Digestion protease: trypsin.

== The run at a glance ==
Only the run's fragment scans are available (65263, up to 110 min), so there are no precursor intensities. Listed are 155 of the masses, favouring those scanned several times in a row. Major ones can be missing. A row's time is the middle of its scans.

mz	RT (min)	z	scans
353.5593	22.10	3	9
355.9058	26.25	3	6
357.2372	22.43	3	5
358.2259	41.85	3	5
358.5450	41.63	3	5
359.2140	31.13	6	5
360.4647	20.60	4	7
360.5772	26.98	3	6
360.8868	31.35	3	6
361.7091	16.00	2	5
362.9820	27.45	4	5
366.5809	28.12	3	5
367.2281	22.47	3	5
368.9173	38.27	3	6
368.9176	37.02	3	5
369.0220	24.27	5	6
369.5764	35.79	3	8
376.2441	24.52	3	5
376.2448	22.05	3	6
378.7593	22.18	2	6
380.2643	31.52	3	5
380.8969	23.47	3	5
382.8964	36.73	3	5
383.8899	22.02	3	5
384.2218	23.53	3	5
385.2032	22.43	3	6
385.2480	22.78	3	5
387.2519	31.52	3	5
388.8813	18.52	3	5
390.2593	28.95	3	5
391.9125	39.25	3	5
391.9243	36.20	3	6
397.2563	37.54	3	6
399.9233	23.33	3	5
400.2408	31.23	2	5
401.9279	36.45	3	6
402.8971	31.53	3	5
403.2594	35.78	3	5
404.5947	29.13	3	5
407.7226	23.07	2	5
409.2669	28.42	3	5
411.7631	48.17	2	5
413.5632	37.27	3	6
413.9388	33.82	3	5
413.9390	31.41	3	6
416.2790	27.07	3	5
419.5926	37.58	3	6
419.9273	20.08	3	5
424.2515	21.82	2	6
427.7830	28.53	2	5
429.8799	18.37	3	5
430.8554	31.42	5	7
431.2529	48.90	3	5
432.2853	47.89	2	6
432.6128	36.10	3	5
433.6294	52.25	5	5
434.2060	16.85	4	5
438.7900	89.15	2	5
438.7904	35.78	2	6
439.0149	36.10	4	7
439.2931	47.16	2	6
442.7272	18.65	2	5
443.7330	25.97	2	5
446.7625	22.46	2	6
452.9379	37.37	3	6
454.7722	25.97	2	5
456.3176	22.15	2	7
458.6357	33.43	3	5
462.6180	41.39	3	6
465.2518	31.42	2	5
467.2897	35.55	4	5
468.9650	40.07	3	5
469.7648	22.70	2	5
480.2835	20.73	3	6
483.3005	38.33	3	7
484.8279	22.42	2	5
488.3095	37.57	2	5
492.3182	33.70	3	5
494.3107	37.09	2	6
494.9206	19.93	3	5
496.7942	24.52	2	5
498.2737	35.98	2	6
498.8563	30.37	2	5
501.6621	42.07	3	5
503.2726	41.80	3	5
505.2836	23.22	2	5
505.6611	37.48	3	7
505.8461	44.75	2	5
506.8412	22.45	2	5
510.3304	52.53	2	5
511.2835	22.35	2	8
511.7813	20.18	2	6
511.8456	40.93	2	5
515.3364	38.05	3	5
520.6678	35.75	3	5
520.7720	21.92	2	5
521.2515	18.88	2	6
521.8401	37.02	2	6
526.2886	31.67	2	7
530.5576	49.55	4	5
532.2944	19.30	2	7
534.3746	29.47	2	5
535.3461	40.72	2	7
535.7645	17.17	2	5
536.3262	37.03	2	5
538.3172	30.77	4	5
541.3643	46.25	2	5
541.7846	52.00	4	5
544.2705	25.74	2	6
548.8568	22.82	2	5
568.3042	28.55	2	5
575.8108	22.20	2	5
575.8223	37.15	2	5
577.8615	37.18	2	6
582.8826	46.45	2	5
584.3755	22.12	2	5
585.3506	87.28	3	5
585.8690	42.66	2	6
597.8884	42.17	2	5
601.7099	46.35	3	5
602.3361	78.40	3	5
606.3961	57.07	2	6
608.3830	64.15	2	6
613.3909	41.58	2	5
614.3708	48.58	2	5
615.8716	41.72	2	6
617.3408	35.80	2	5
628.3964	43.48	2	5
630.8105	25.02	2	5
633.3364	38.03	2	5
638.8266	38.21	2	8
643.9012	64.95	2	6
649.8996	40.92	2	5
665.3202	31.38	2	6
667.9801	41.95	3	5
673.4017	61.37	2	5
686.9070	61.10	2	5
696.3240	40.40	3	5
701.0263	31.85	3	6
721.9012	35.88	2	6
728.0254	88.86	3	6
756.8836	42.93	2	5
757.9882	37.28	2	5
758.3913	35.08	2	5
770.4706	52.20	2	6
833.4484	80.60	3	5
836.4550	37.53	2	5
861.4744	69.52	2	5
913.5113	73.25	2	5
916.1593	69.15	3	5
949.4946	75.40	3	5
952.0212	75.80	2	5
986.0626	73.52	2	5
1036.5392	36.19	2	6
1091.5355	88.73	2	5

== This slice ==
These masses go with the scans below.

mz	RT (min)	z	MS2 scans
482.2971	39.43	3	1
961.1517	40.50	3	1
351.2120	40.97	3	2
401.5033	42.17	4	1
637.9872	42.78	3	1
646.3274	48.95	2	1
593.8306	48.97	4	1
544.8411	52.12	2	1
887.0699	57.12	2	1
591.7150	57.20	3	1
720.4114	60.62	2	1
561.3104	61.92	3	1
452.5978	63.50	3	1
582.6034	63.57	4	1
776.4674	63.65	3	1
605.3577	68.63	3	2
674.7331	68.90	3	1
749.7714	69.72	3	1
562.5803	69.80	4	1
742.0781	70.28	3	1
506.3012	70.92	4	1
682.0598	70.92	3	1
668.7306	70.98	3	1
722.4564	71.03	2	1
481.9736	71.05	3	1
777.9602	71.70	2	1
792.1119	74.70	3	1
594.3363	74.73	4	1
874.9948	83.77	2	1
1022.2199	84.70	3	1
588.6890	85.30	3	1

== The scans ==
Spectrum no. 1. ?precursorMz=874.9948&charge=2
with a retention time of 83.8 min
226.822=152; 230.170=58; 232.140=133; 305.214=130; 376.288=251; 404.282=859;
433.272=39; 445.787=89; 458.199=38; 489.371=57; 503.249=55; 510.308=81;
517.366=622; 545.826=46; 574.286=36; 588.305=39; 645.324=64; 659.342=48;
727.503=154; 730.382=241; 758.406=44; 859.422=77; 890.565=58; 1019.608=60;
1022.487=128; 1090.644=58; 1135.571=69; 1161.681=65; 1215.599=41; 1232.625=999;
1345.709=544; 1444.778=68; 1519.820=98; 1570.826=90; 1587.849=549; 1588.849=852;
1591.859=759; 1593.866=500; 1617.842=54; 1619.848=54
Best hit: [TMTpro]-VLPLYEAALNEGR
Posterior probability: 99%
Peaks accounted for: {"y11": 1232.625, "b1": 404.282, "b2": 517.366, "y12": 1345.709, "a1": 376.288, "y7": 730.382, "b4": 727.503, "y2": 232.140, "cleaved tag": 305.214, "y9": 1022.487, "y8": 859.422, "y10": 1135.571, "b8": 1161.681, "internal PLYEAA": 645.324, "b6": 1019.608, "b7": 1090.644, "b5": 890.565, "a2": 489.371, "internal PLYE": 503.249, "y6": 659.342, "y11-NH3": 1215.599, "y5": 588.305, "y4-NH3": 458.199, "internal PLYEA": 574.286}

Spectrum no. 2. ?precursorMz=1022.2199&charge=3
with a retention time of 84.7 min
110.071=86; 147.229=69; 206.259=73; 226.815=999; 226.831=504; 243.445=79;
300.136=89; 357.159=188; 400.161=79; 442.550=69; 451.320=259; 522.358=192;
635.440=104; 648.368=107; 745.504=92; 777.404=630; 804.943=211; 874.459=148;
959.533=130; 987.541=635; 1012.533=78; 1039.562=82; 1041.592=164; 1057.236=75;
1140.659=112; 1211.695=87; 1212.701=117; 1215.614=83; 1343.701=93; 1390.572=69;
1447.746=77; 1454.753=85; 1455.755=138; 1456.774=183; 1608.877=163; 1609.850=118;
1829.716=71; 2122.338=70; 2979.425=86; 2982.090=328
Best hit: [TMTpro]-GASAGEPIPMAGIPYHAVENYLAK[TMTpro]
Posterior probability: 99%
Peaks accounted for: {"b8": 987.541, "b6": 777.404, "y1": 451.320, "y11++": 804.943, "y2": 522.358, "internal PMAG": 357.159, "b13": 1456.774, "y6": 1041.592, "y11": 1608.877, "b7": 874.459, "y8 isotope": 1212.701, "y7": 1140.659, "b5": 648.368, "y3": 635.440, "b12": 1343.701, "internal PMA": 300.136, "y8": 1211.695, "imm H": 110.071, "y16++": 1039.562, "b18++": 1012.533}

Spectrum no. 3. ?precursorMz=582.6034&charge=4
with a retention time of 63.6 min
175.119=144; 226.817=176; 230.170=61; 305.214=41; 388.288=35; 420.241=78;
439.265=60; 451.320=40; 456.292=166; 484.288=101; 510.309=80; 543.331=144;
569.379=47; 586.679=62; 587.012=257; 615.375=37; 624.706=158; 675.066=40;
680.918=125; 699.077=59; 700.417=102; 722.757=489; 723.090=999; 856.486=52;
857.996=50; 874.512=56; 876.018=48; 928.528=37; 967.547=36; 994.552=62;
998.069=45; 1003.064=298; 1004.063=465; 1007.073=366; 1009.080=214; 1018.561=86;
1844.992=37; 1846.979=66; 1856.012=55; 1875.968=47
Best hit: [TMTpro]-DK[TMTpro]DK[TMTpro]EVMLPLAR
Posterior probability: 99%
Peaks accounted for: {"b7+++": 587.012, "y4": 456.292, "b8+++": 624.706, "b6+++": 543.331, "y1": 175.119, "y9++": 680.918, "y6": 700.417, "b3++": 484.288, "b5+++": 510.309, "b1": 420.241, "y4-NH3": 439.265, "y5": 569.379, "cleaved tag": 305.214, "y8": 928.528}

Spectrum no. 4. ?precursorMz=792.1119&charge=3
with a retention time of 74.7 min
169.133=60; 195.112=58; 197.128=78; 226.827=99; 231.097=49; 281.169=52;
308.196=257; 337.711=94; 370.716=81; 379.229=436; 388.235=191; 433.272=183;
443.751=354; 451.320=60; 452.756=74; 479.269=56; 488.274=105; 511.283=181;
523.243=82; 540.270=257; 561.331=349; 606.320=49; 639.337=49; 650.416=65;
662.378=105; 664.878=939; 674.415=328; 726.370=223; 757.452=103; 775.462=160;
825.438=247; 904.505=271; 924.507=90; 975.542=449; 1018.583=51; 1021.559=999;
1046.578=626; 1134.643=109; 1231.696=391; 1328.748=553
Best hit: [TMTpro]-QQLTEAAPPLPVVSVPHMR
Posterior probability: 99%
Peaks accounted for: {"y9": 1021.559, "y12++": 664.878, "b7": 1046.578, "y12": 1328.748, "b6": 975.542, "y11": 1231.696, "b2": 561.331, "b3": 674.415, "b5": 904.505, "y4": 540.270, "internal PPL": 308.196, "y7": 825.438, "y6": 726.370, "b1": 433.272, "y9++": 511.283, "b4": 775.462, "y10": 1134.643, "b4-H2O": 757.452, "y8": 924.507, "y4-NH3": 523.243, "internal PV": 197.128, "internal PV-CO": 169.133, "internal PP": 195.112, "a7": 1018.583, "y5": 639.337, "internal TE": 231.097}

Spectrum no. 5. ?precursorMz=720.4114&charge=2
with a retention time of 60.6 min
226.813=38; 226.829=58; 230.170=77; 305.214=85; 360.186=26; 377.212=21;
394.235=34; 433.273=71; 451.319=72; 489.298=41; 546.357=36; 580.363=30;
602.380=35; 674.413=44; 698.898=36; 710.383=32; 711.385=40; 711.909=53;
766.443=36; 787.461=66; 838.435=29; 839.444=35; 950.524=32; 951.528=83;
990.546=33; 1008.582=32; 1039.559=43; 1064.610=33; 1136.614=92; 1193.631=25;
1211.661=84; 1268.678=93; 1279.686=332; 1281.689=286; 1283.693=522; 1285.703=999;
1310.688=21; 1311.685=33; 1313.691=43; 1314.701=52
Best hit: [TMTpro]-PSLQGYITTR
Posterior probability: 90%
Peaks accounted for: {"cleaved tag": 305.214, "y8": 951.528, "b5": 787.461, "b2": 489.298, "b3": 602.380, "b6": 950.524, "y6": 710.383, "y7": 838.435, "y3-NH3": 360.186, "y3": 377.212}

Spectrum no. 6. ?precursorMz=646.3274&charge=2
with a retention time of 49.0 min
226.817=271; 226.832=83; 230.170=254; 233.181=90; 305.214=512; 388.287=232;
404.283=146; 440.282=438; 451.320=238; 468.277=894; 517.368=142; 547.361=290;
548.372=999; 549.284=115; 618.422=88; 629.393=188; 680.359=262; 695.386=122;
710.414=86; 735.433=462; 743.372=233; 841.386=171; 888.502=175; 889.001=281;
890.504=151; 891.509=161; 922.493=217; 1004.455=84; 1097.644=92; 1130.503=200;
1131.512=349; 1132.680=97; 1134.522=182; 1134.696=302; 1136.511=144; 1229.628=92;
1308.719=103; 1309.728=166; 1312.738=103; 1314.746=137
Best hit: [TMTpro]-EDYEYIR
Posterior probability: 90%
Peaks accounted for: {"cleaved tag": 305.214, "y5": 743.372, "b4": 841.386, "b2": 549.284, "b5": 1004.455}

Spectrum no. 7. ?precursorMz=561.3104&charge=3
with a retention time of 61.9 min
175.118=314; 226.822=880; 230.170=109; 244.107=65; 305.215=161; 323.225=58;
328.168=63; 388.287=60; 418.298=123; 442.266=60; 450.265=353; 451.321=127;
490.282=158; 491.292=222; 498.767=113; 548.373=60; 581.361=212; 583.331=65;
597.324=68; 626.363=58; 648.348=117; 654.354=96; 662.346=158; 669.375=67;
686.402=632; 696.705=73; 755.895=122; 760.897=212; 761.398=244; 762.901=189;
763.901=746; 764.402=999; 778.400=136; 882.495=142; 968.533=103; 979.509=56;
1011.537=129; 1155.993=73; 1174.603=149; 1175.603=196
Best hit: [TMTpro]-WYEGRPVMIAR
Posterior probability: 99%
Peaks accounted for: {"y6": 686.402, "y8++": 450.265, "y1": 175.118, "b1": 491.292, "b7-NH3": 1175.603, "cleaved tag": 305.215, "b8++": 662.346, "y4": 490.282, "y10-NH3": 1174.603, "y8-NH3": 882.495, "y9-NH3": 1011.537, "b5++": 498.767, "b2": 654.354, "y6-NH3": 669.375, "internal PVM": 328.168, "a2": 626.363}

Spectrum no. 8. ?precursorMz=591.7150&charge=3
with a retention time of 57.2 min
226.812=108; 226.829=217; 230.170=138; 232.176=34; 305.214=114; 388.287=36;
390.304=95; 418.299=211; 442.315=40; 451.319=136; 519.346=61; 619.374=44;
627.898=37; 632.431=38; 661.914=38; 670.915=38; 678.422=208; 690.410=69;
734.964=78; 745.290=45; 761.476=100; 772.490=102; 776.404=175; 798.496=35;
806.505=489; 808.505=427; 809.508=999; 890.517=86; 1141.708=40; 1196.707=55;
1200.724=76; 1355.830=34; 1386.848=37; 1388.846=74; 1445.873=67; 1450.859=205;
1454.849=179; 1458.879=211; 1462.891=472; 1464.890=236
Best hit: [TMTpro]-ITLEEK[TMTpro]K[TMTpro]
Posterior probability: 99%
Peaks accounted for: {"b1": 418.299, "y6++": 678.422, "y1": 451.319, "cleaved tag": 305.214, "b4": 761.476, "a1": 390.304, "b5": 890.517, "b2": 519.346, "y2++": 442.315, "y4": 1141.708, "b3": 632.431, "b6++": 661.914, "y5++": 627.898, "y6": 1355.830}

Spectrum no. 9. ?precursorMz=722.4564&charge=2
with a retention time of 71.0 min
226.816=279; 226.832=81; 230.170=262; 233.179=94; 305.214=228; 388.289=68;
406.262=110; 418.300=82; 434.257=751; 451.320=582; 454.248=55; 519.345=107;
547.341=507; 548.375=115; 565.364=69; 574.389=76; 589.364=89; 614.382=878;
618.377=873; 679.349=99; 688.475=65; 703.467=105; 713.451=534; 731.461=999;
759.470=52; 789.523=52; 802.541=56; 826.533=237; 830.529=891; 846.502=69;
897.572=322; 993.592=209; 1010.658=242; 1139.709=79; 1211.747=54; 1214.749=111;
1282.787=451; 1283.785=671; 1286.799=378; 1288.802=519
Best hit: [TMTpro]-EIALVYK[TMTpro]
Posterior probability: 99%
Peaks accounted for: {"b4": 731.461, "b5": 830.529, "y2": 614.382, "b3": 618.377, "b1": 434.257, "y1": 451.320, "y3": 713.451, "b2": 547.341, "y5": 897.572, "y6": 1010.658, "y4": 826.533, "cleaved tag": 305.214, "b6": 993.592, "a1": 406.262, "a2": 519.345, "a4": 703.467}

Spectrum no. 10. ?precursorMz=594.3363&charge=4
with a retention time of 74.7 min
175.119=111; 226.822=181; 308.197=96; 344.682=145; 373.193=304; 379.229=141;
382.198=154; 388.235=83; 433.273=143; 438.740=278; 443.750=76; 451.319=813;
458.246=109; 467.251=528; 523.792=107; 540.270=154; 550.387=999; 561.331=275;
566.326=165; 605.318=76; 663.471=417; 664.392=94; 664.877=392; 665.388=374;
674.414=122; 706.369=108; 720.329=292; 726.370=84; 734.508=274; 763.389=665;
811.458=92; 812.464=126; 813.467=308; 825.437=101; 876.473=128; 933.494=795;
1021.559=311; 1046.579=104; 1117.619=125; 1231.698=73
The same neutral mass as scan 4, in a different charge state and at about the same time. The peaks in common include that scan's b3, b7, y4, y6, y7, y9, y11 and y12++.
Best hit: [TMTpro]-QQLTEAAPPLPVVSVPHMR
Posterior probability: 99%
Peaks accounted for: {"y12++": 664.877, "y9": 1021.559, "b2": 561.331, "y4": 540.270, "b1": 433.273, "y10-NH3": 1117.619, "b3": 674.414, "y1": 175.119, "b7": 1046.579, "y7": 825.437, "internal PPL": 308.197, "y6": 726.370, "y11": 1231.698}
Likely co-fragmented peptide: [TMTpro]-DAGGTGLGLAIVK[TMTpro], 3+, precursor 594.03. Ions: y1 451.319, y2 550.387, b4 605.318, y3 663.471, b5 706.369, y4 734.508, b6 763.389, b7 876.473, b8 933.494

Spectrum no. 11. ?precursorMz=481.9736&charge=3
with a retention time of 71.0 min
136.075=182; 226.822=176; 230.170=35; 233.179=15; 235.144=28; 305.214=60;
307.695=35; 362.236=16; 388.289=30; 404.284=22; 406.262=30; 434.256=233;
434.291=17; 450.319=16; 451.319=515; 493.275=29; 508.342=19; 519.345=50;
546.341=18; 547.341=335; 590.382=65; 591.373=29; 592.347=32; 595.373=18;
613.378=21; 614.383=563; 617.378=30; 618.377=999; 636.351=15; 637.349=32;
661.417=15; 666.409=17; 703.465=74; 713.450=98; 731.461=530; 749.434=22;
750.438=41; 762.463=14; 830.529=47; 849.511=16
Same neutral mass as scan 9, at another charge and at about the same time. The peaks in common include that scan's b1, b2, b3, b4, b5, y1, y2 and y3.
Best hit: [TMTpro]-EIALVYK[TMTpro]
Posterior probability: 99%
Peaks accounted for: {"b3": 618.377, "y2": 614.383, "b4": 731.461, "y1": 451.319, "b2": 547.341, "b1": 434.256, "imm Y": 136.075, "y3": 713.450, "a4": 703.465, "a3": 590.382, "cleaved tag": 305.214, "a2": 519.345, "b5": 830.529, "y2++": 307.695, "a1": 406.262, "y1-NH3": 434.291}

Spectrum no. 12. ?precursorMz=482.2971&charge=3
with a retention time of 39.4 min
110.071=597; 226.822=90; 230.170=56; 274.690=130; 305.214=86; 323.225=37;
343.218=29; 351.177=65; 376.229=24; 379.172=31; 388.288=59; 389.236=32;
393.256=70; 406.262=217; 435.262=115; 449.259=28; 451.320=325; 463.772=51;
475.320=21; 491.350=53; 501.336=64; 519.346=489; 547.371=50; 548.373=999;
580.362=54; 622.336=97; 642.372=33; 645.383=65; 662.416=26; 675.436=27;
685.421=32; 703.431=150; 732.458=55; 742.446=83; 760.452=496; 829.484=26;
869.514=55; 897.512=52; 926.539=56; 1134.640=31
Best hit: [TMTpro]-TLPSGHPK[TMTpro]
Posterior probability: 99%
Peaks accounted for: {"y2": 548.373, "imm H": 110.071, "b5": 760.452, "b2": 519.346, "y1": 451.320, "b1": 406.262, "b4": 703.431, "y2++": 274.690, "cleaved tag": 305.214, "y4": 742.446, "b2-H2O": 501.336, "y6": 926.539, "a5": 732.458, "a6": 869.514, "a2": 491.350, "b6": 897.512, "y6++": 463.772, "internal PSGH": 379.172, "y3++": 343.218, "b6++": 449.259, "a4": 675.436, "y5": 829.484}

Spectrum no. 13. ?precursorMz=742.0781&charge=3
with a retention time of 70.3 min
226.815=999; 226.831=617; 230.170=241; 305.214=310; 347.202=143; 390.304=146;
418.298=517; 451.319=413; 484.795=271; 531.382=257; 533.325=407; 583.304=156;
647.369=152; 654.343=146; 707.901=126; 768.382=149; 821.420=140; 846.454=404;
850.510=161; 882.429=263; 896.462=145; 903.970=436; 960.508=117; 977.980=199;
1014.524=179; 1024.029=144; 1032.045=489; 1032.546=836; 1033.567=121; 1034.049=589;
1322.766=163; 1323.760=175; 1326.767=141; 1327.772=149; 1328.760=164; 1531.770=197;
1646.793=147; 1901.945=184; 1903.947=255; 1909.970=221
Best hit: [TMTpro]-IN[Deamidated]NYGFIETPYRK[TMTpro]
Posterior probability: 99%
Peaks accounted for: {"b1": 418.298, "y12++": 903.970, "y1": 451.319, "b2": 533.325, "y11++": 846.454, "cleaved tag": 305.214, "y5++": 484.795, "b6": 1014.524, "y4-NH3": 850.510, "b3": 647.369, "a1": 390.304, "y9++": 707.901}

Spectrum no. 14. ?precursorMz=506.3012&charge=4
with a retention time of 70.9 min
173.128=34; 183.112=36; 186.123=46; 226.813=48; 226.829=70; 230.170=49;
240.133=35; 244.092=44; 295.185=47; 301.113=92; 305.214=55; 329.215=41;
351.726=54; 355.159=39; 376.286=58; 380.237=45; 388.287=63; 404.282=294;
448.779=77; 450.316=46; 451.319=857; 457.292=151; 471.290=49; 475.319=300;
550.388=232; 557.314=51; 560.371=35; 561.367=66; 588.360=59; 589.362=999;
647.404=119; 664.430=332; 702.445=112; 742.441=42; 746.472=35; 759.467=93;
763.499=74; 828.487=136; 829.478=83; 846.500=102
Best hit: [TMTpro]-VANLGSLGDQVNVK[TMTpro]
Posterior probability: 99%
Peaks accounted for: {"b3": 589.362, "y1": 451.319, "y3": 664.430, "b2": 475.319, "b1": 404.282, "y2": 550.388, "b6-H2O": 828.487, "y3-NH3": 647.404, "b4": 702.445, "b6": 846.500, "b5": 759.467, "internal GDQ": 301.113, "b6-NH3": 829.478, "y4": 763.499, "a3": 561.367, "a1": 376.286, "cleaved tag": 305.214, "internal DQ": 244.092, "b5-NH3": 742.441, "y4-NH3": 746.472}

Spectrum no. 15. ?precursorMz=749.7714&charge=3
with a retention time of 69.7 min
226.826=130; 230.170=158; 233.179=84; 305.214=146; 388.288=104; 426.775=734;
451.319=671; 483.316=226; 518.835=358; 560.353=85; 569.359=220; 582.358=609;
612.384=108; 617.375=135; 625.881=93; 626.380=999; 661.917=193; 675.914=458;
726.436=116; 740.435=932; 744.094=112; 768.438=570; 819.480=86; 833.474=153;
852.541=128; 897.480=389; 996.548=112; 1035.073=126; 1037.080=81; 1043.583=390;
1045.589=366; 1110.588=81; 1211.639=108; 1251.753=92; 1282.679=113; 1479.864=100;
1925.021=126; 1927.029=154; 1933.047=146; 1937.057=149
Best hit: [TMTpro]-K[TMTpro]DIATNVEWMK[TMTpro]
Posterior probability: 99%
Peaks accounted for: {"b6++": 626.380, "b8++": 740.435, "b2++": 426.775, "y1": 451.319, "y2": 582.358, "y3": 768.438, "b7++": 675.914, "y4": 897.480, "b4++": 518.835, "b3++": 483.316, "b5++": 569.359, "b9++": 833.474, "cleaved tag": 305.214, "b6-H2O++": 617.375, "b2": 852.541, "y8": 1282.679, "p-NH3+++": 744.094, "y5": 996.548, "y7": 1211.639, "b8": 1479.864, "b6": 1251.753, "b5-H2O++": 560.353, "y6": 1110.588}

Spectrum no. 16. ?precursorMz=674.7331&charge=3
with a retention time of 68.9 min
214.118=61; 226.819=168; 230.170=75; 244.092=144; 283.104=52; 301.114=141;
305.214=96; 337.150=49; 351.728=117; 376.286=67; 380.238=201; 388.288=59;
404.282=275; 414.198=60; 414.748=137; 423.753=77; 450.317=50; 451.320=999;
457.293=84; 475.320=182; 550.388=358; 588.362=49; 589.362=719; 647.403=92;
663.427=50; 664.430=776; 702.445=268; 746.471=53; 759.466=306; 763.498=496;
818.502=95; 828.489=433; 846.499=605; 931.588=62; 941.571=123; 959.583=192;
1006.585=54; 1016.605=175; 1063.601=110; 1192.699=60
The same neutral mass as scan 14, at another charge, but 2 min earlier. The peaks in common include that scan's b3, b4, b5, b6, y1, y2, y3 and y4.
Best hit: [TMTpro]-VANLGSLGDQVNVK[TMTpro]
Posterior probability: 99%
Peaks accounted for: {"y1": 451.320, "y3": 664.430, "b3": 589.362, "b6": 846.499, "y4": 763.498, "b6-H2O": 828.489, "y2": 550.388, "b5": 759.466, "b1": 404.282, "b4": 702.445, "b7": 959.583, "b2": 475.320, "b8": 1016.605, "internal DQ": 244.092, "internal GDQ": 301.114, "b7-H2O": 941.571, "y7": 1063.601, "cleaved tag": 305.214, "a6": 818.502, "y3-NH3": 647.403, "a1": 376.286, "a7": 931.588, "internal VN": 214.118, "internal LGDQ": 414.198, "y6": 1006.585, "y4-NH3": 746.471}

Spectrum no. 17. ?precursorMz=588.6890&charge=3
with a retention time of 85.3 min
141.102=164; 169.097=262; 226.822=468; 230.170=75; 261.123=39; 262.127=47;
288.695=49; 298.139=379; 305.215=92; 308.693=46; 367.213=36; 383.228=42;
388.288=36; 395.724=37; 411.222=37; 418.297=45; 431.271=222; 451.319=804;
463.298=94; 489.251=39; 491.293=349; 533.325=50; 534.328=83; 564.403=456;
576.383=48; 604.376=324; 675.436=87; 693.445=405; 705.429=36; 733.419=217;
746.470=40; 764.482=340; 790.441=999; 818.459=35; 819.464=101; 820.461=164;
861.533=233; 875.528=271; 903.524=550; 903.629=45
Best hit: [TMTpro]-WIEGLPAELK[TMTpro]
Posterior probability: 99%
Peaks accounted for: {"b4": 790.441, "y1": 451.319, "b5": 903.524, "y2": 564.403, "y3": 693.445, "internal PAE": 298.139, "b1": 491.293, "y4": 764.482, "b2": 604.376, "a5": 875.528, "internal PA": 169.097, "y5": 861.533, "y5++": 431.271, "b3": 733.419, "internal PA-CO": 141.102, "a1": 463.298, "cleaved tag": 305.215, "y3-H2O": 675.436, "a2": 576.383, "y4-H2O": 746.470, "internal LPAE": 411.222, "a3": 705.429}

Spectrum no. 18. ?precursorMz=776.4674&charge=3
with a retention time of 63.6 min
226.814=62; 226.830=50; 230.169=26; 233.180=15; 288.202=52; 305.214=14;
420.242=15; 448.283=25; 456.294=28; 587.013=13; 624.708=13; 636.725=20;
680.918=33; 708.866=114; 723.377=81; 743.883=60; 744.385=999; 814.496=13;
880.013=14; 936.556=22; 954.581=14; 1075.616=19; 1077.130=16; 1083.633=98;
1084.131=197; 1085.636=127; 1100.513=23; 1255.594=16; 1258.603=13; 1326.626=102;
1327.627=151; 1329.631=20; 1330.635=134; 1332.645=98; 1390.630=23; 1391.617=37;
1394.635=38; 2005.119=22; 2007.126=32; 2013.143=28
The same neutral mass as scan 3, in a different charge state and at about the same time. The peaks in common include that scan's b1, y4 and y9++.
Best hit: [TMTpro]-DK[TMTpro]DK[TMTpro]EVMLPLAR
Posterior probability: 90%
Peaks accounted for: {"y9++": 680.918, "y4": 456.294, "b8++": 936.556, "y11+++": 636.725, "b1": 420.242, "cleaved tag": 305.214, "y11++": 954.581, "b7++": 880.013, "b6++": 814.496}

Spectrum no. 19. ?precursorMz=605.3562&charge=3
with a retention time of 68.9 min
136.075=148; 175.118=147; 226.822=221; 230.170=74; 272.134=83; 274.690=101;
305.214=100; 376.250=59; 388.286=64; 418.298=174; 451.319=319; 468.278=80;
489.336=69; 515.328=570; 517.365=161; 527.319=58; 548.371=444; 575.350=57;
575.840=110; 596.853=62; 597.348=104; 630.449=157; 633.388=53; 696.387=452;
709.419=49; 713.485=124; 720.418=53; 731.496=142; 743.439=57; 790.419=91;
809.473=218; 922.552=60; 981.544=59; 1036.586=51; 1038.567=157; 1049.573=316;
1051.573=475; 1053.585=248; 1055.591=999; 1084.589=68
Best hit: [TMTpro]-IVLTYEQDPK[TMTpro]
Posterior probability: 99%
Peaks accounted for: {"y2": 548.371, "y1": 451.319, "b1": 418.298, "b2": 517.365, "b3": 630.449, "imm Y": 136.075, "b4": 731.496, "b4-H2O": 713.485, "y2++": 274.690, "cleaved tag": 305.214}

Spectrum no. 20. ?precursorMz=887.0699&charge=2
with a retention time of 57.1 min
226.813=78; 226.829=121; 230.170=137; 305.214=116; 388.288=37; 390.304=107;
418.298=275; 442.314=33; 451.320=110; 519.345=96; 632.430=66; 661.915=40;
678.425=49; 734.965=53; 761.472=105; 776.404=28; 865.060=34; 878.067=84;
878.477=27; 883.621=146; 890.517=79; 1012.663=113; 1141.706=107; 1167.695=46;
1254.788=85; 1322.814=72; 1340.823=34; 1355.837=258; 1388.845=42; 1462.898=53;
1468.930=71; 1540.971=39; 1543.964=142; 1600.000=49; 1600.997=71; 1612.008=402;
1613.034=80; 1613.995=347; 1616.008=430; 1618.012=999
The same neutral mass as scan 8, in a different charge state and at about the same time. Shared peaks include that scan's b3, b4, b5, b6++, y1, y4, y6 and y6++.
Best hit: [TMTpro]-ITLEEK[TMTpro]K[TMTpro]
Posterior probability: 99%
Peaks accounted for: {"b1": 418.298, "y6": 1355.837, "y2": 883.621, "cleaved tag": 305.214, "y3": 1012.663, "y1": 451.320, "a1": 390.304, "y4": 1141.706, "b4": 761.472, "b2": 519.345, "y5": 1254.788, "p-H2O++": 878.067, "b5": 890.517, "b6": 1322.814, "b3": 632.430, "y6++": 678.425, "b6++": 661.915}

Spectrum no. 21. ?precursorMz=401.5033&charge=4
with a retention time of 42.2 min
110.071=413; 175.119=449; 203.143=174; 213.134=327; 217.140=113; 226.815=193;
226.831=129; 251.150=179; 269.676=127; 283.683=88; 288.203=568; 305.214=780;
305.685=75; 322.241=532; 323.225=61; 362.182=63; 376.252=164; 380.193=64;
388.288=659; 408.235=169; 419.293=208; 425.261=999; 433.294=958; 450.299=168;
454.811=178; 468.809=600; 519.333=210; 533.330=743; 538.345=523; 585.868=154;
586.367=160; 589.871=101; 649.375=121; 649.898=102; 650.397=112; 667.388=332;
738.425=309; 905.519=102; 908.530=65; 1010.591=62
Best hit: [TMTpro]-QK[TMTpro]AELHLR
Posterior probability: 99%
Peaks accounted for: {"y3": 425.261, "b2++": 433.294, "cleaved tag": 305.214, "b4++": 533.330, "b3++": 468.809, "y2": 288.203, "y4": 538.345, "y1": 175.119, "imm H": 110.071, "y5": 667.388, "y3++": 213.134, "y6": 738.425, "internal LH": 251.150, "y3-NH3": 408.235, "y7++ isotope": 586.367, "y7++": 585.868, "y4++": 269.676, "y5-H2O": 649.375, "b5++": 589.871, "internal ELH": 380.193, "internal ELH-H2O": 362.182}

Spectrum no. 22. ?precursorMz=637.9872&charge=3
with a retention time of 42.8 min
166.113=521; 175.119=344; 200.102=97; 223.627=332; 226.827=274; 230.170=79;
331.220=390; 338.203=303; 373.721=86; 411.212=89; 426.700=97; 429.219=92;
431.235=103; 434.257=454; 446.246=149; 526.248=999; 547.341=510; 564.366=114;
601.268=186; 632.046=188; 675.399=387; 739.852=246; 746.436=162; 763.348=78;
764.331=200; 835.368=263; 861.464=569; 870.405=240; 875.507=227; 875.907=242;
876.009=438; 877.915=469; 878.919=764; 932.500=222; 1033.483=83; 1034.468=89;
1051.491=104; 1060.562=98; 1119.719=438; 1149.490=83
Best hit: [TMTpro]-ELQADAQAYGDDRR
Posterior probability: 99%
Peaks accounted for: {"y9++": 526.248, "b5": 861.464, "y2++": 166.113, "b2": 547.341, "b1": 434.257, "y2": 331.220, "b3": 675.399, "y1": 175.119, "y3++": 223.627, "y7-NH3": 835.368, "y13++": 739.852, "b6": 932.500, "y6-NH3": 764.331, "y5-NH3": 601.268, "b4": 746.436, "y3": 446.246, "y9": 1051.491, "b7": 1060.562, "internal QA": 200.102, "y7++": 426.700, "y3-NH3": 429.219, "y9-NH3": 1034.468, "y9-H2O": 1033.483, "y10-NH3": 1149.490, "y6-H2O": 763.348}

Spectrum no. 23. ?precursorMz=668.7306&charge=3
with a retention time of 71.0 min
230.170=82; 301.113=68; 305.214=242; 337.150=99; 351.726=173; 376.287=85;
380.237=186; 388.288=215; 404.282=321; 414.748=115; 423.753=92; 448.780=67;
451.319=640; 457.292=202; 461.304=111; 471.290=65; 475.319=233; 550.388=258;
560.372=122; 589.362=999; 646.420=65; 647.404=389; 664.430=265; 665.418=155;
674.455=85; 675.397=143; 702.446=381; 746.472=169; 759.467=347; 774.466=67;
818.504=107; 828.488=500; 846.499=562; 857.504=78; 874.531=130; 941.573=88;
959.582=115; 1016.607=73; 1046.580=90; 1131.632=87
Best hit: unknown

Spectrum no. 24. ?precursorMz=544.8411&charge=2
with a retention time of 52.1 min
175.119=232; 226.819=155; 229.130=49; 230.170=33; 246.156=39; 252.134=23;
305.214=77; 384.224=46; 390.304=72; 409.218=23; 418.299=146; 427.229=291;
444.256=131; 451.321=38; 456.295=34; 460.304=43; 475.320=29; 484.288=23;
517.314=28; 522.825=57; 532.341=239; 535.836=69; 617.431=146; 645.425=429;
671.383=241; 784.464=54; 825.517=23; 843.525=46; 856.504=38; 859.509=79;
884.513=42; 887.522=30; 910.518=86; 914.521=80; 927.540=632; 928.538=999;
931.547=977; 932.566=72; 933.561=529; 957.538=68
Best hit: [TMTpro]-IGGIPTAR
Posterior probability: 99%
Peaks accounted for: {"b4": 645.425, "y4-NH3": 427.229, "y7": 671.383, "b3": 532.341, "y1": 175.119, "a4": 617.431, "b1": 418.299, "y4": 444.256, "cleaved tag": 305.214, "a1": 390.304, "p-H2O++": 535.836, "y2-NH3": 229.130, "b6": 843.525, "y2": 246.156, "b2": 475.320, "b6-H2O": 825.517}

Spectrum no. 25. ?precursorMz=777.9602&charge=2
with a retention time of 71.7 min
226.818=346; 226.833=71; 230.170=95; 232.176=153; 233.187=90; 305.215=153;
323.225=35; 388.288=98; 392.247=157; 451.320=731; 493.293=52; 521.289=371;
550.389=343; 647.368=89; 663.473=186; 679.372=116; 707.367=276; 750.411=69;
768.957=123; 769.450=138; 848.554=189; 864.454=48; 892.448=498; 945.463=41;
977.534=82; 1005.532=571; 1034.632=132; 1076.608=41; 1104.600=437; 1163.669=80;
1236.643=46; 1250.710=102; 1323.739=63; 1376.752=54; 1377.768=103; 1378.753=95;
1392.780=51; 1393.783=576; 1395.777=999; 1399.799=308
Best hit: [TMTpro]-SEWANLVK[TMTpro]
Posterior probability: 99%
Peaks accounted for: {"y1": 451.320, "b6": 1005.532, "b5": 892.448, "b7": 1104.600, "b2": 521.289, "y2": 550.389, "b3": 707.367, "y5": 848.554, "y3": 663.473, "b1": 392.247, "cleaved tag": 305.215, "p-NH3++": 769.450, "y6": 1034.632, "p-H2O++": 768.957, "a3": 679.372, "a6": 977.534, "y7": 1163.669, "a2": 493.293, "a5": 864.454, "a7": 1076.608}

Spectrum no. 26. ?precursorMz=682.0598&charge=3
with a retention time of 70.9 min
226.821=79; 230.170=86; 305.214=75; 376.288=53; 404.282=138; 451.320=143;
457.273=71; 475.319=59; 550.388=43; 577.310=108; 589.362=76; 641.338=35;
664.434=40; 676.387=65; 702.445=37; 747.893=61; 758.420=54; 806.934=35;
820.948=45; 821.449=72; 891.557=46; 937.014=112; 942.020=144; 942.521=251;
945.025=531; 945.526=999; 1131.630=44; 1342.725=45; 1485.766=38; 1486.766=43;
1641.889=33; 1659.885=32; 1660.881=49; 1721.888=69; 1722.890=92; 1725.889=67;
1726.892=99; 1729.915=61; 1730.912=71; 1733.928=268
Compared with scan 16, this peptide measures about 21.98 Da heavier. Shared peaks include that scan's b1, b2, b3, b4, y1, y2 and y3.
Best hit: [TMTpro]-VANLGSLGDQVNVK[TMTpro], carrying a sodium ion in place of a proton (+21.982 Da) at an undetermined site
Posterior probability: 90%
Peaks accounted for: {"y1": 451.320, "b1": 404.282, "b3": 589.362, "cleaved tag": 305.214, "y13++ isotope": 821.449, "p-NH3+++": 676.387, "b2": 475.319, "a1": 376.288, "y5": 891.557, "y10": 1342.725, "y13++": 820.948, "y2": 550.388, "y3": 664.434, "b4": 702.445}

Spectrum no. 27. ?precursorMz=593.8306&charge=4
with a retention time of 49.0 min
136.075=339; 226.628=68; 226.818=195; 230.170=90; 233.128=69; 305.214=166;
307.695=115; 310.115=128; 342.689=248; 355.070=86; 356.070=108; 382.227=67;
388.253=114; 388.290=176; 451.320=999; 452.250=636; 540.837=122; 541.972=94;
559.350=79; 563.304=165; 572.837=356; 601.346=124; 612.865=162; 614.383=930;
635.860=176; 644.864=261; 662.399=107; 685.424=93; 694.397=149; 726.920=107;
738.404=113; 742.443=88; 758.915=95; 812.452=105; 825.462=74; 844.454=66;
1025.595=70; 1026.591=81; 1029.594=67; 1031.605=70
Best hit: [TMTpro]-M[Oxidation]PYK[TMTpro]GSVENGAYK[TMTpro]
Posterior probability: 99%
Peaks accounted for: {"y1": 451.320, "y2": 614.383, "b1": 452.250, "b4++": 572.837, "imm Y": 136.075, "b6++": 644.864, "b6-H2O++": 635.860, "cleaved tag": 305.214, "b7++": 694.397, "b5++": 601.346, "y2++": 307.695, "b8++": 758.915, "y3": 685.424, "y4": 742.443, "b10++": 844.454}

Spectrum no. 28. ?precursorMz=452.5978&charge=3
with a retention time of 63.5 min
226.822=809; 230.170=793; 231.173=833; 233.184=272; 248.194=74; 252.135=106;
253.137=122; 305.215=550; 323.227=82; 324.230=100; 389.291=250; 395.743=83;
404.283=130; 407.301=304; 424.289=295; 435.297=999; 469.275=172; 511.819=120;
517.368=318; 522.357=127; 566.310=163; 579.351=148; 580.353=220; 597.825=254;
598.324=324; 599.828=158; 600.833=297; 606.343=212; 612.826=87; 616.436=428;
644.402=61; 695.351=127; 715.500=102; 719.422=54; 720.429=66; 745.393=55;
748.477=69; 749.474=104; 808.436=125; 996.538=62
Best hit: [TMTpro]-SRLEFLMR
Posterior probability: 90%
Peaks accounted for: {"cleaved tag": 305.215, "b5++": 469.275, "y4": 566.310, "y5": 695.351, "y6": 808.436, "b4++": 395.743, "b3-NH3": 644.402}

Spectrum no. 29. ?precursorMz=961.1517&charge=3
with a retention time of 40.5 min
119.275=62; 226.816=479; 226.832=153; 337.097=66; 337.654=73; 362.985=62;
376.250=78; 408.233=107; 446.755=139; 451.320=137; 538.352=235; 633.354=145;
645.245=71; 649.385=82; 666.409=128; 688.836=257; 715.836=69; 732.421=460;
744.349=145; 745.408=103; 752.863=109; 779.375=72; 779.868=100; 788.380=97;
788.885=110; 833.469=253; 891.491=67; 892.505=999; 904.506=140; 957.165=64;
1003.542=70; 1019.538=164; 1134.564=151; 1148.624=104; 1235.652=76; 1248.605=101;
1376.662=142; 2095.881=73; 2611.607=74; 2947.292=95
Best hit: [TMTpro]-AQEVTADN[Deamidated]NQQAASGAQPEQSK[TMTpro]
Posterior probability: 98%
Peaks accounted for: {"y5": 892.505, "b4": 732.421, "b5": 833.469, "y2": 538.352, "b7": 1019.538, "b8": 1134.564, "b3": 633.354, "b10": 1376.662, "b6": 904.506, "y5++": 446.755, "y1": 451.320, "y3": 666.409, "y8": 1148.624, "b9": 1248.605, "y3-NH3": 649.385, "b1": 376.250, "y9": 1235.652, "y6-NH3": 1003.542}

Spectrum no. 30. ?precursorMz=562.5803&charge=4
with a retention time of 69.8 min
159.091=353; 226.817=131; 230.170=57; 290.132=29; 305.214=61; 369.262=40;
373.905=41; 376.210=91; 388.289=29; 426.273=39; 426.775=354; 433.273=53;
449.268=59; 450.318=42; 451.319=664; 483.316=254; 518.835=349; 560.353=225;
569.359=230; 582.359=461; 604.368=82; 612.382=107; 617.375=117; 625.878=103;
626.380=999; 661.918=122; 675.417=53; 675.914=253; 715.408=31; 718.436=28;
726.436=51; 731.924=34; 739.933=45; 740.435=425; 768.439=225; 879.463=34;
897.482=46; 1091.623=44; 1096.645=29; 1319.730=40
The same neutral mass as scan 15, at another charge and at about the same time. Recurring here: scan 15's b5++, b6++, b7++, b8++, y1, y2, y3 and y4.
Best hit: [TMTpro]-K[TMTpro]DIATNVEWMK[TMTpro]
Posterior probability: 99%
Peaks accounted for: {"b6++": 626.380, "y1": 451.319, "y2": 582.359, "b8++": 740.435, "b2++": 426.775, "imm W": 159.091, "b4++": 518.835, "b3++": 483.316, "b7++": 675.914, "b5++": 569.359, "b5-H2O++": 560.353, "y3": 768.439, "b6-H2O++": 617.375, "y3-NH3++": 376.210, "cleaved tag": 305.214, "y4": 897.482, "b1++": 369.262, "b8-NH3++": 731.924, "y4-H2O": 879.463}

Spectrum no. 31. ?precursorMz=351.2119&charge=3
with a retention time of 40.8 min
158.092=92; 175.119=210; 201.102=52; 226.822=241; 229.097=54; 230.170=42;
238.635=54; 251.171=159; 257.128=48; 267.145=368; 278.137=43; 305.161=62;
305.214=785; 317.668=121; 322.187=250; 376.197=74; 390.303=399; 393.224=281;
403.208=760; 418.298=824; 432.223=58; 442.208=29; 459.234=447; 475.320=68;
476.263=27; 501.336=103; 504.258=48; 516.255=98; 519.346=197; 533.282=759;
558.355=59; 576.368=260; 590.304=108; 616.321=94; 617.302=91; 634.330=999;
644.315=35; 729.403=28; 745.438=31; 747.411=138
Best hit: unassigned

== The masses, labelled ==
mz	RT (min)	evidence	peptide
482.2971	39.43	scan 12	[TMTpro]-TLPSGHPK[TMTpro]
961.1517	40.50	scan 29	[TMTpro]-AQEVTADN[Deamidated]NQQAASGAQPEQSK[TMTpro]
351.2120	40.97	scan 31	unknown
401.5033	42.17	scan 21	[TMTpro]-QK[TMTpro]AELHLR
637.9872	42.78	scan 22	[TMTpro]-ELQADAQAYGDDRR
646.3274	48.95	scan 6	[TMTpro]-EDYEYIR
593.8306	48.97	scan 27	[TMTpro]-M[Oxidation]PYK[TMTpro]GSVENGAYK[TMTpro]
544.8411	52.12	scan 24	[TMTpro]-IGGIPTAR
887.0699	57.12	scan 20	[TMTpro]-ITLEEK[TMTpro]K[TMTpro]
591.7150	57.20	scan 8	[TMTpro]-ITLEEK[TMTpro]K[TMTpro]
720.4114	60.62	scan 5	[TMTpro]-PSLQGYITTR
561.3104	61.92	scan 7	[TMTpro]-WYEGRPVMIAR
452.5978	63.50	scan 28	[TMTpro]-SRLEFLMR
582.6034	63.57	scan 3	[TMTpro]-DK[TMTpro]DK[TMTpro]EVMLPLAR
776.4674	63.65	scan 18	[TMTpro]-DK[TMTpro]DK[TMTpro]EVMLPLAR
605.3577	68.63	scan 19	[TMTpro]-IVLTYEQDPK[TMTpro]
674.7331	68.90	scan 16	[TMTpro]-VANLGSLGDQVNVK[TMTpro]
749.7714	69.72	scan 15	[TMTpro]-K[TMTpro]DIATNVEWMK[TMTpro]
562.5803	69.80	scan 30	[TMTpro]-K[TMTpro]DIATNVEWMK[TMTpro]
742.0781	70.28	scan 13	[TMTpro]-IN[Deamidated]NYGFIETPYRK[TMTpro]
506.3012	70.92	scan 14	[TMTpro]-VANLGSLGDQVNVK[TMTpro]
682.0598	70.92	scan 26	[TMTpro]-VANLGSLGDQVNVK[TMTpro], carrying a sodium ion in place of a proton (+21.982 Da) at an undetermined site
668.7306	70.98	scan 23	unknown
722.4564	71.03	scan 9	[TMTpro]-EIALVYK[TMTpro]
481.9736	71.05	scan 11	[TMTpro]-EIALVYK[TMTpro]
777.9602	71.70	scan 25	[TMTpro]-SEWANLVK[TMTpro]
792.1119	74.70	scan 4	[TMTpro]-QQLTEAAPPLPVVSVPHMR
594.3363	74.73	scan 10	[TMTpro]-QQLTEAAPPLPVVSVPHMR
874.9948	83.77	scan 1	[TMTpro]-VLPLYEAALNEGR
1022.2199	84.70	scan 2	[TMTpro]-GASAGEPIPMAGIPYHAVENYLAK[TMTpro]
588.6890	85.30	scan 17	[TMTpro]-WIEGLPAELK[TMTpro]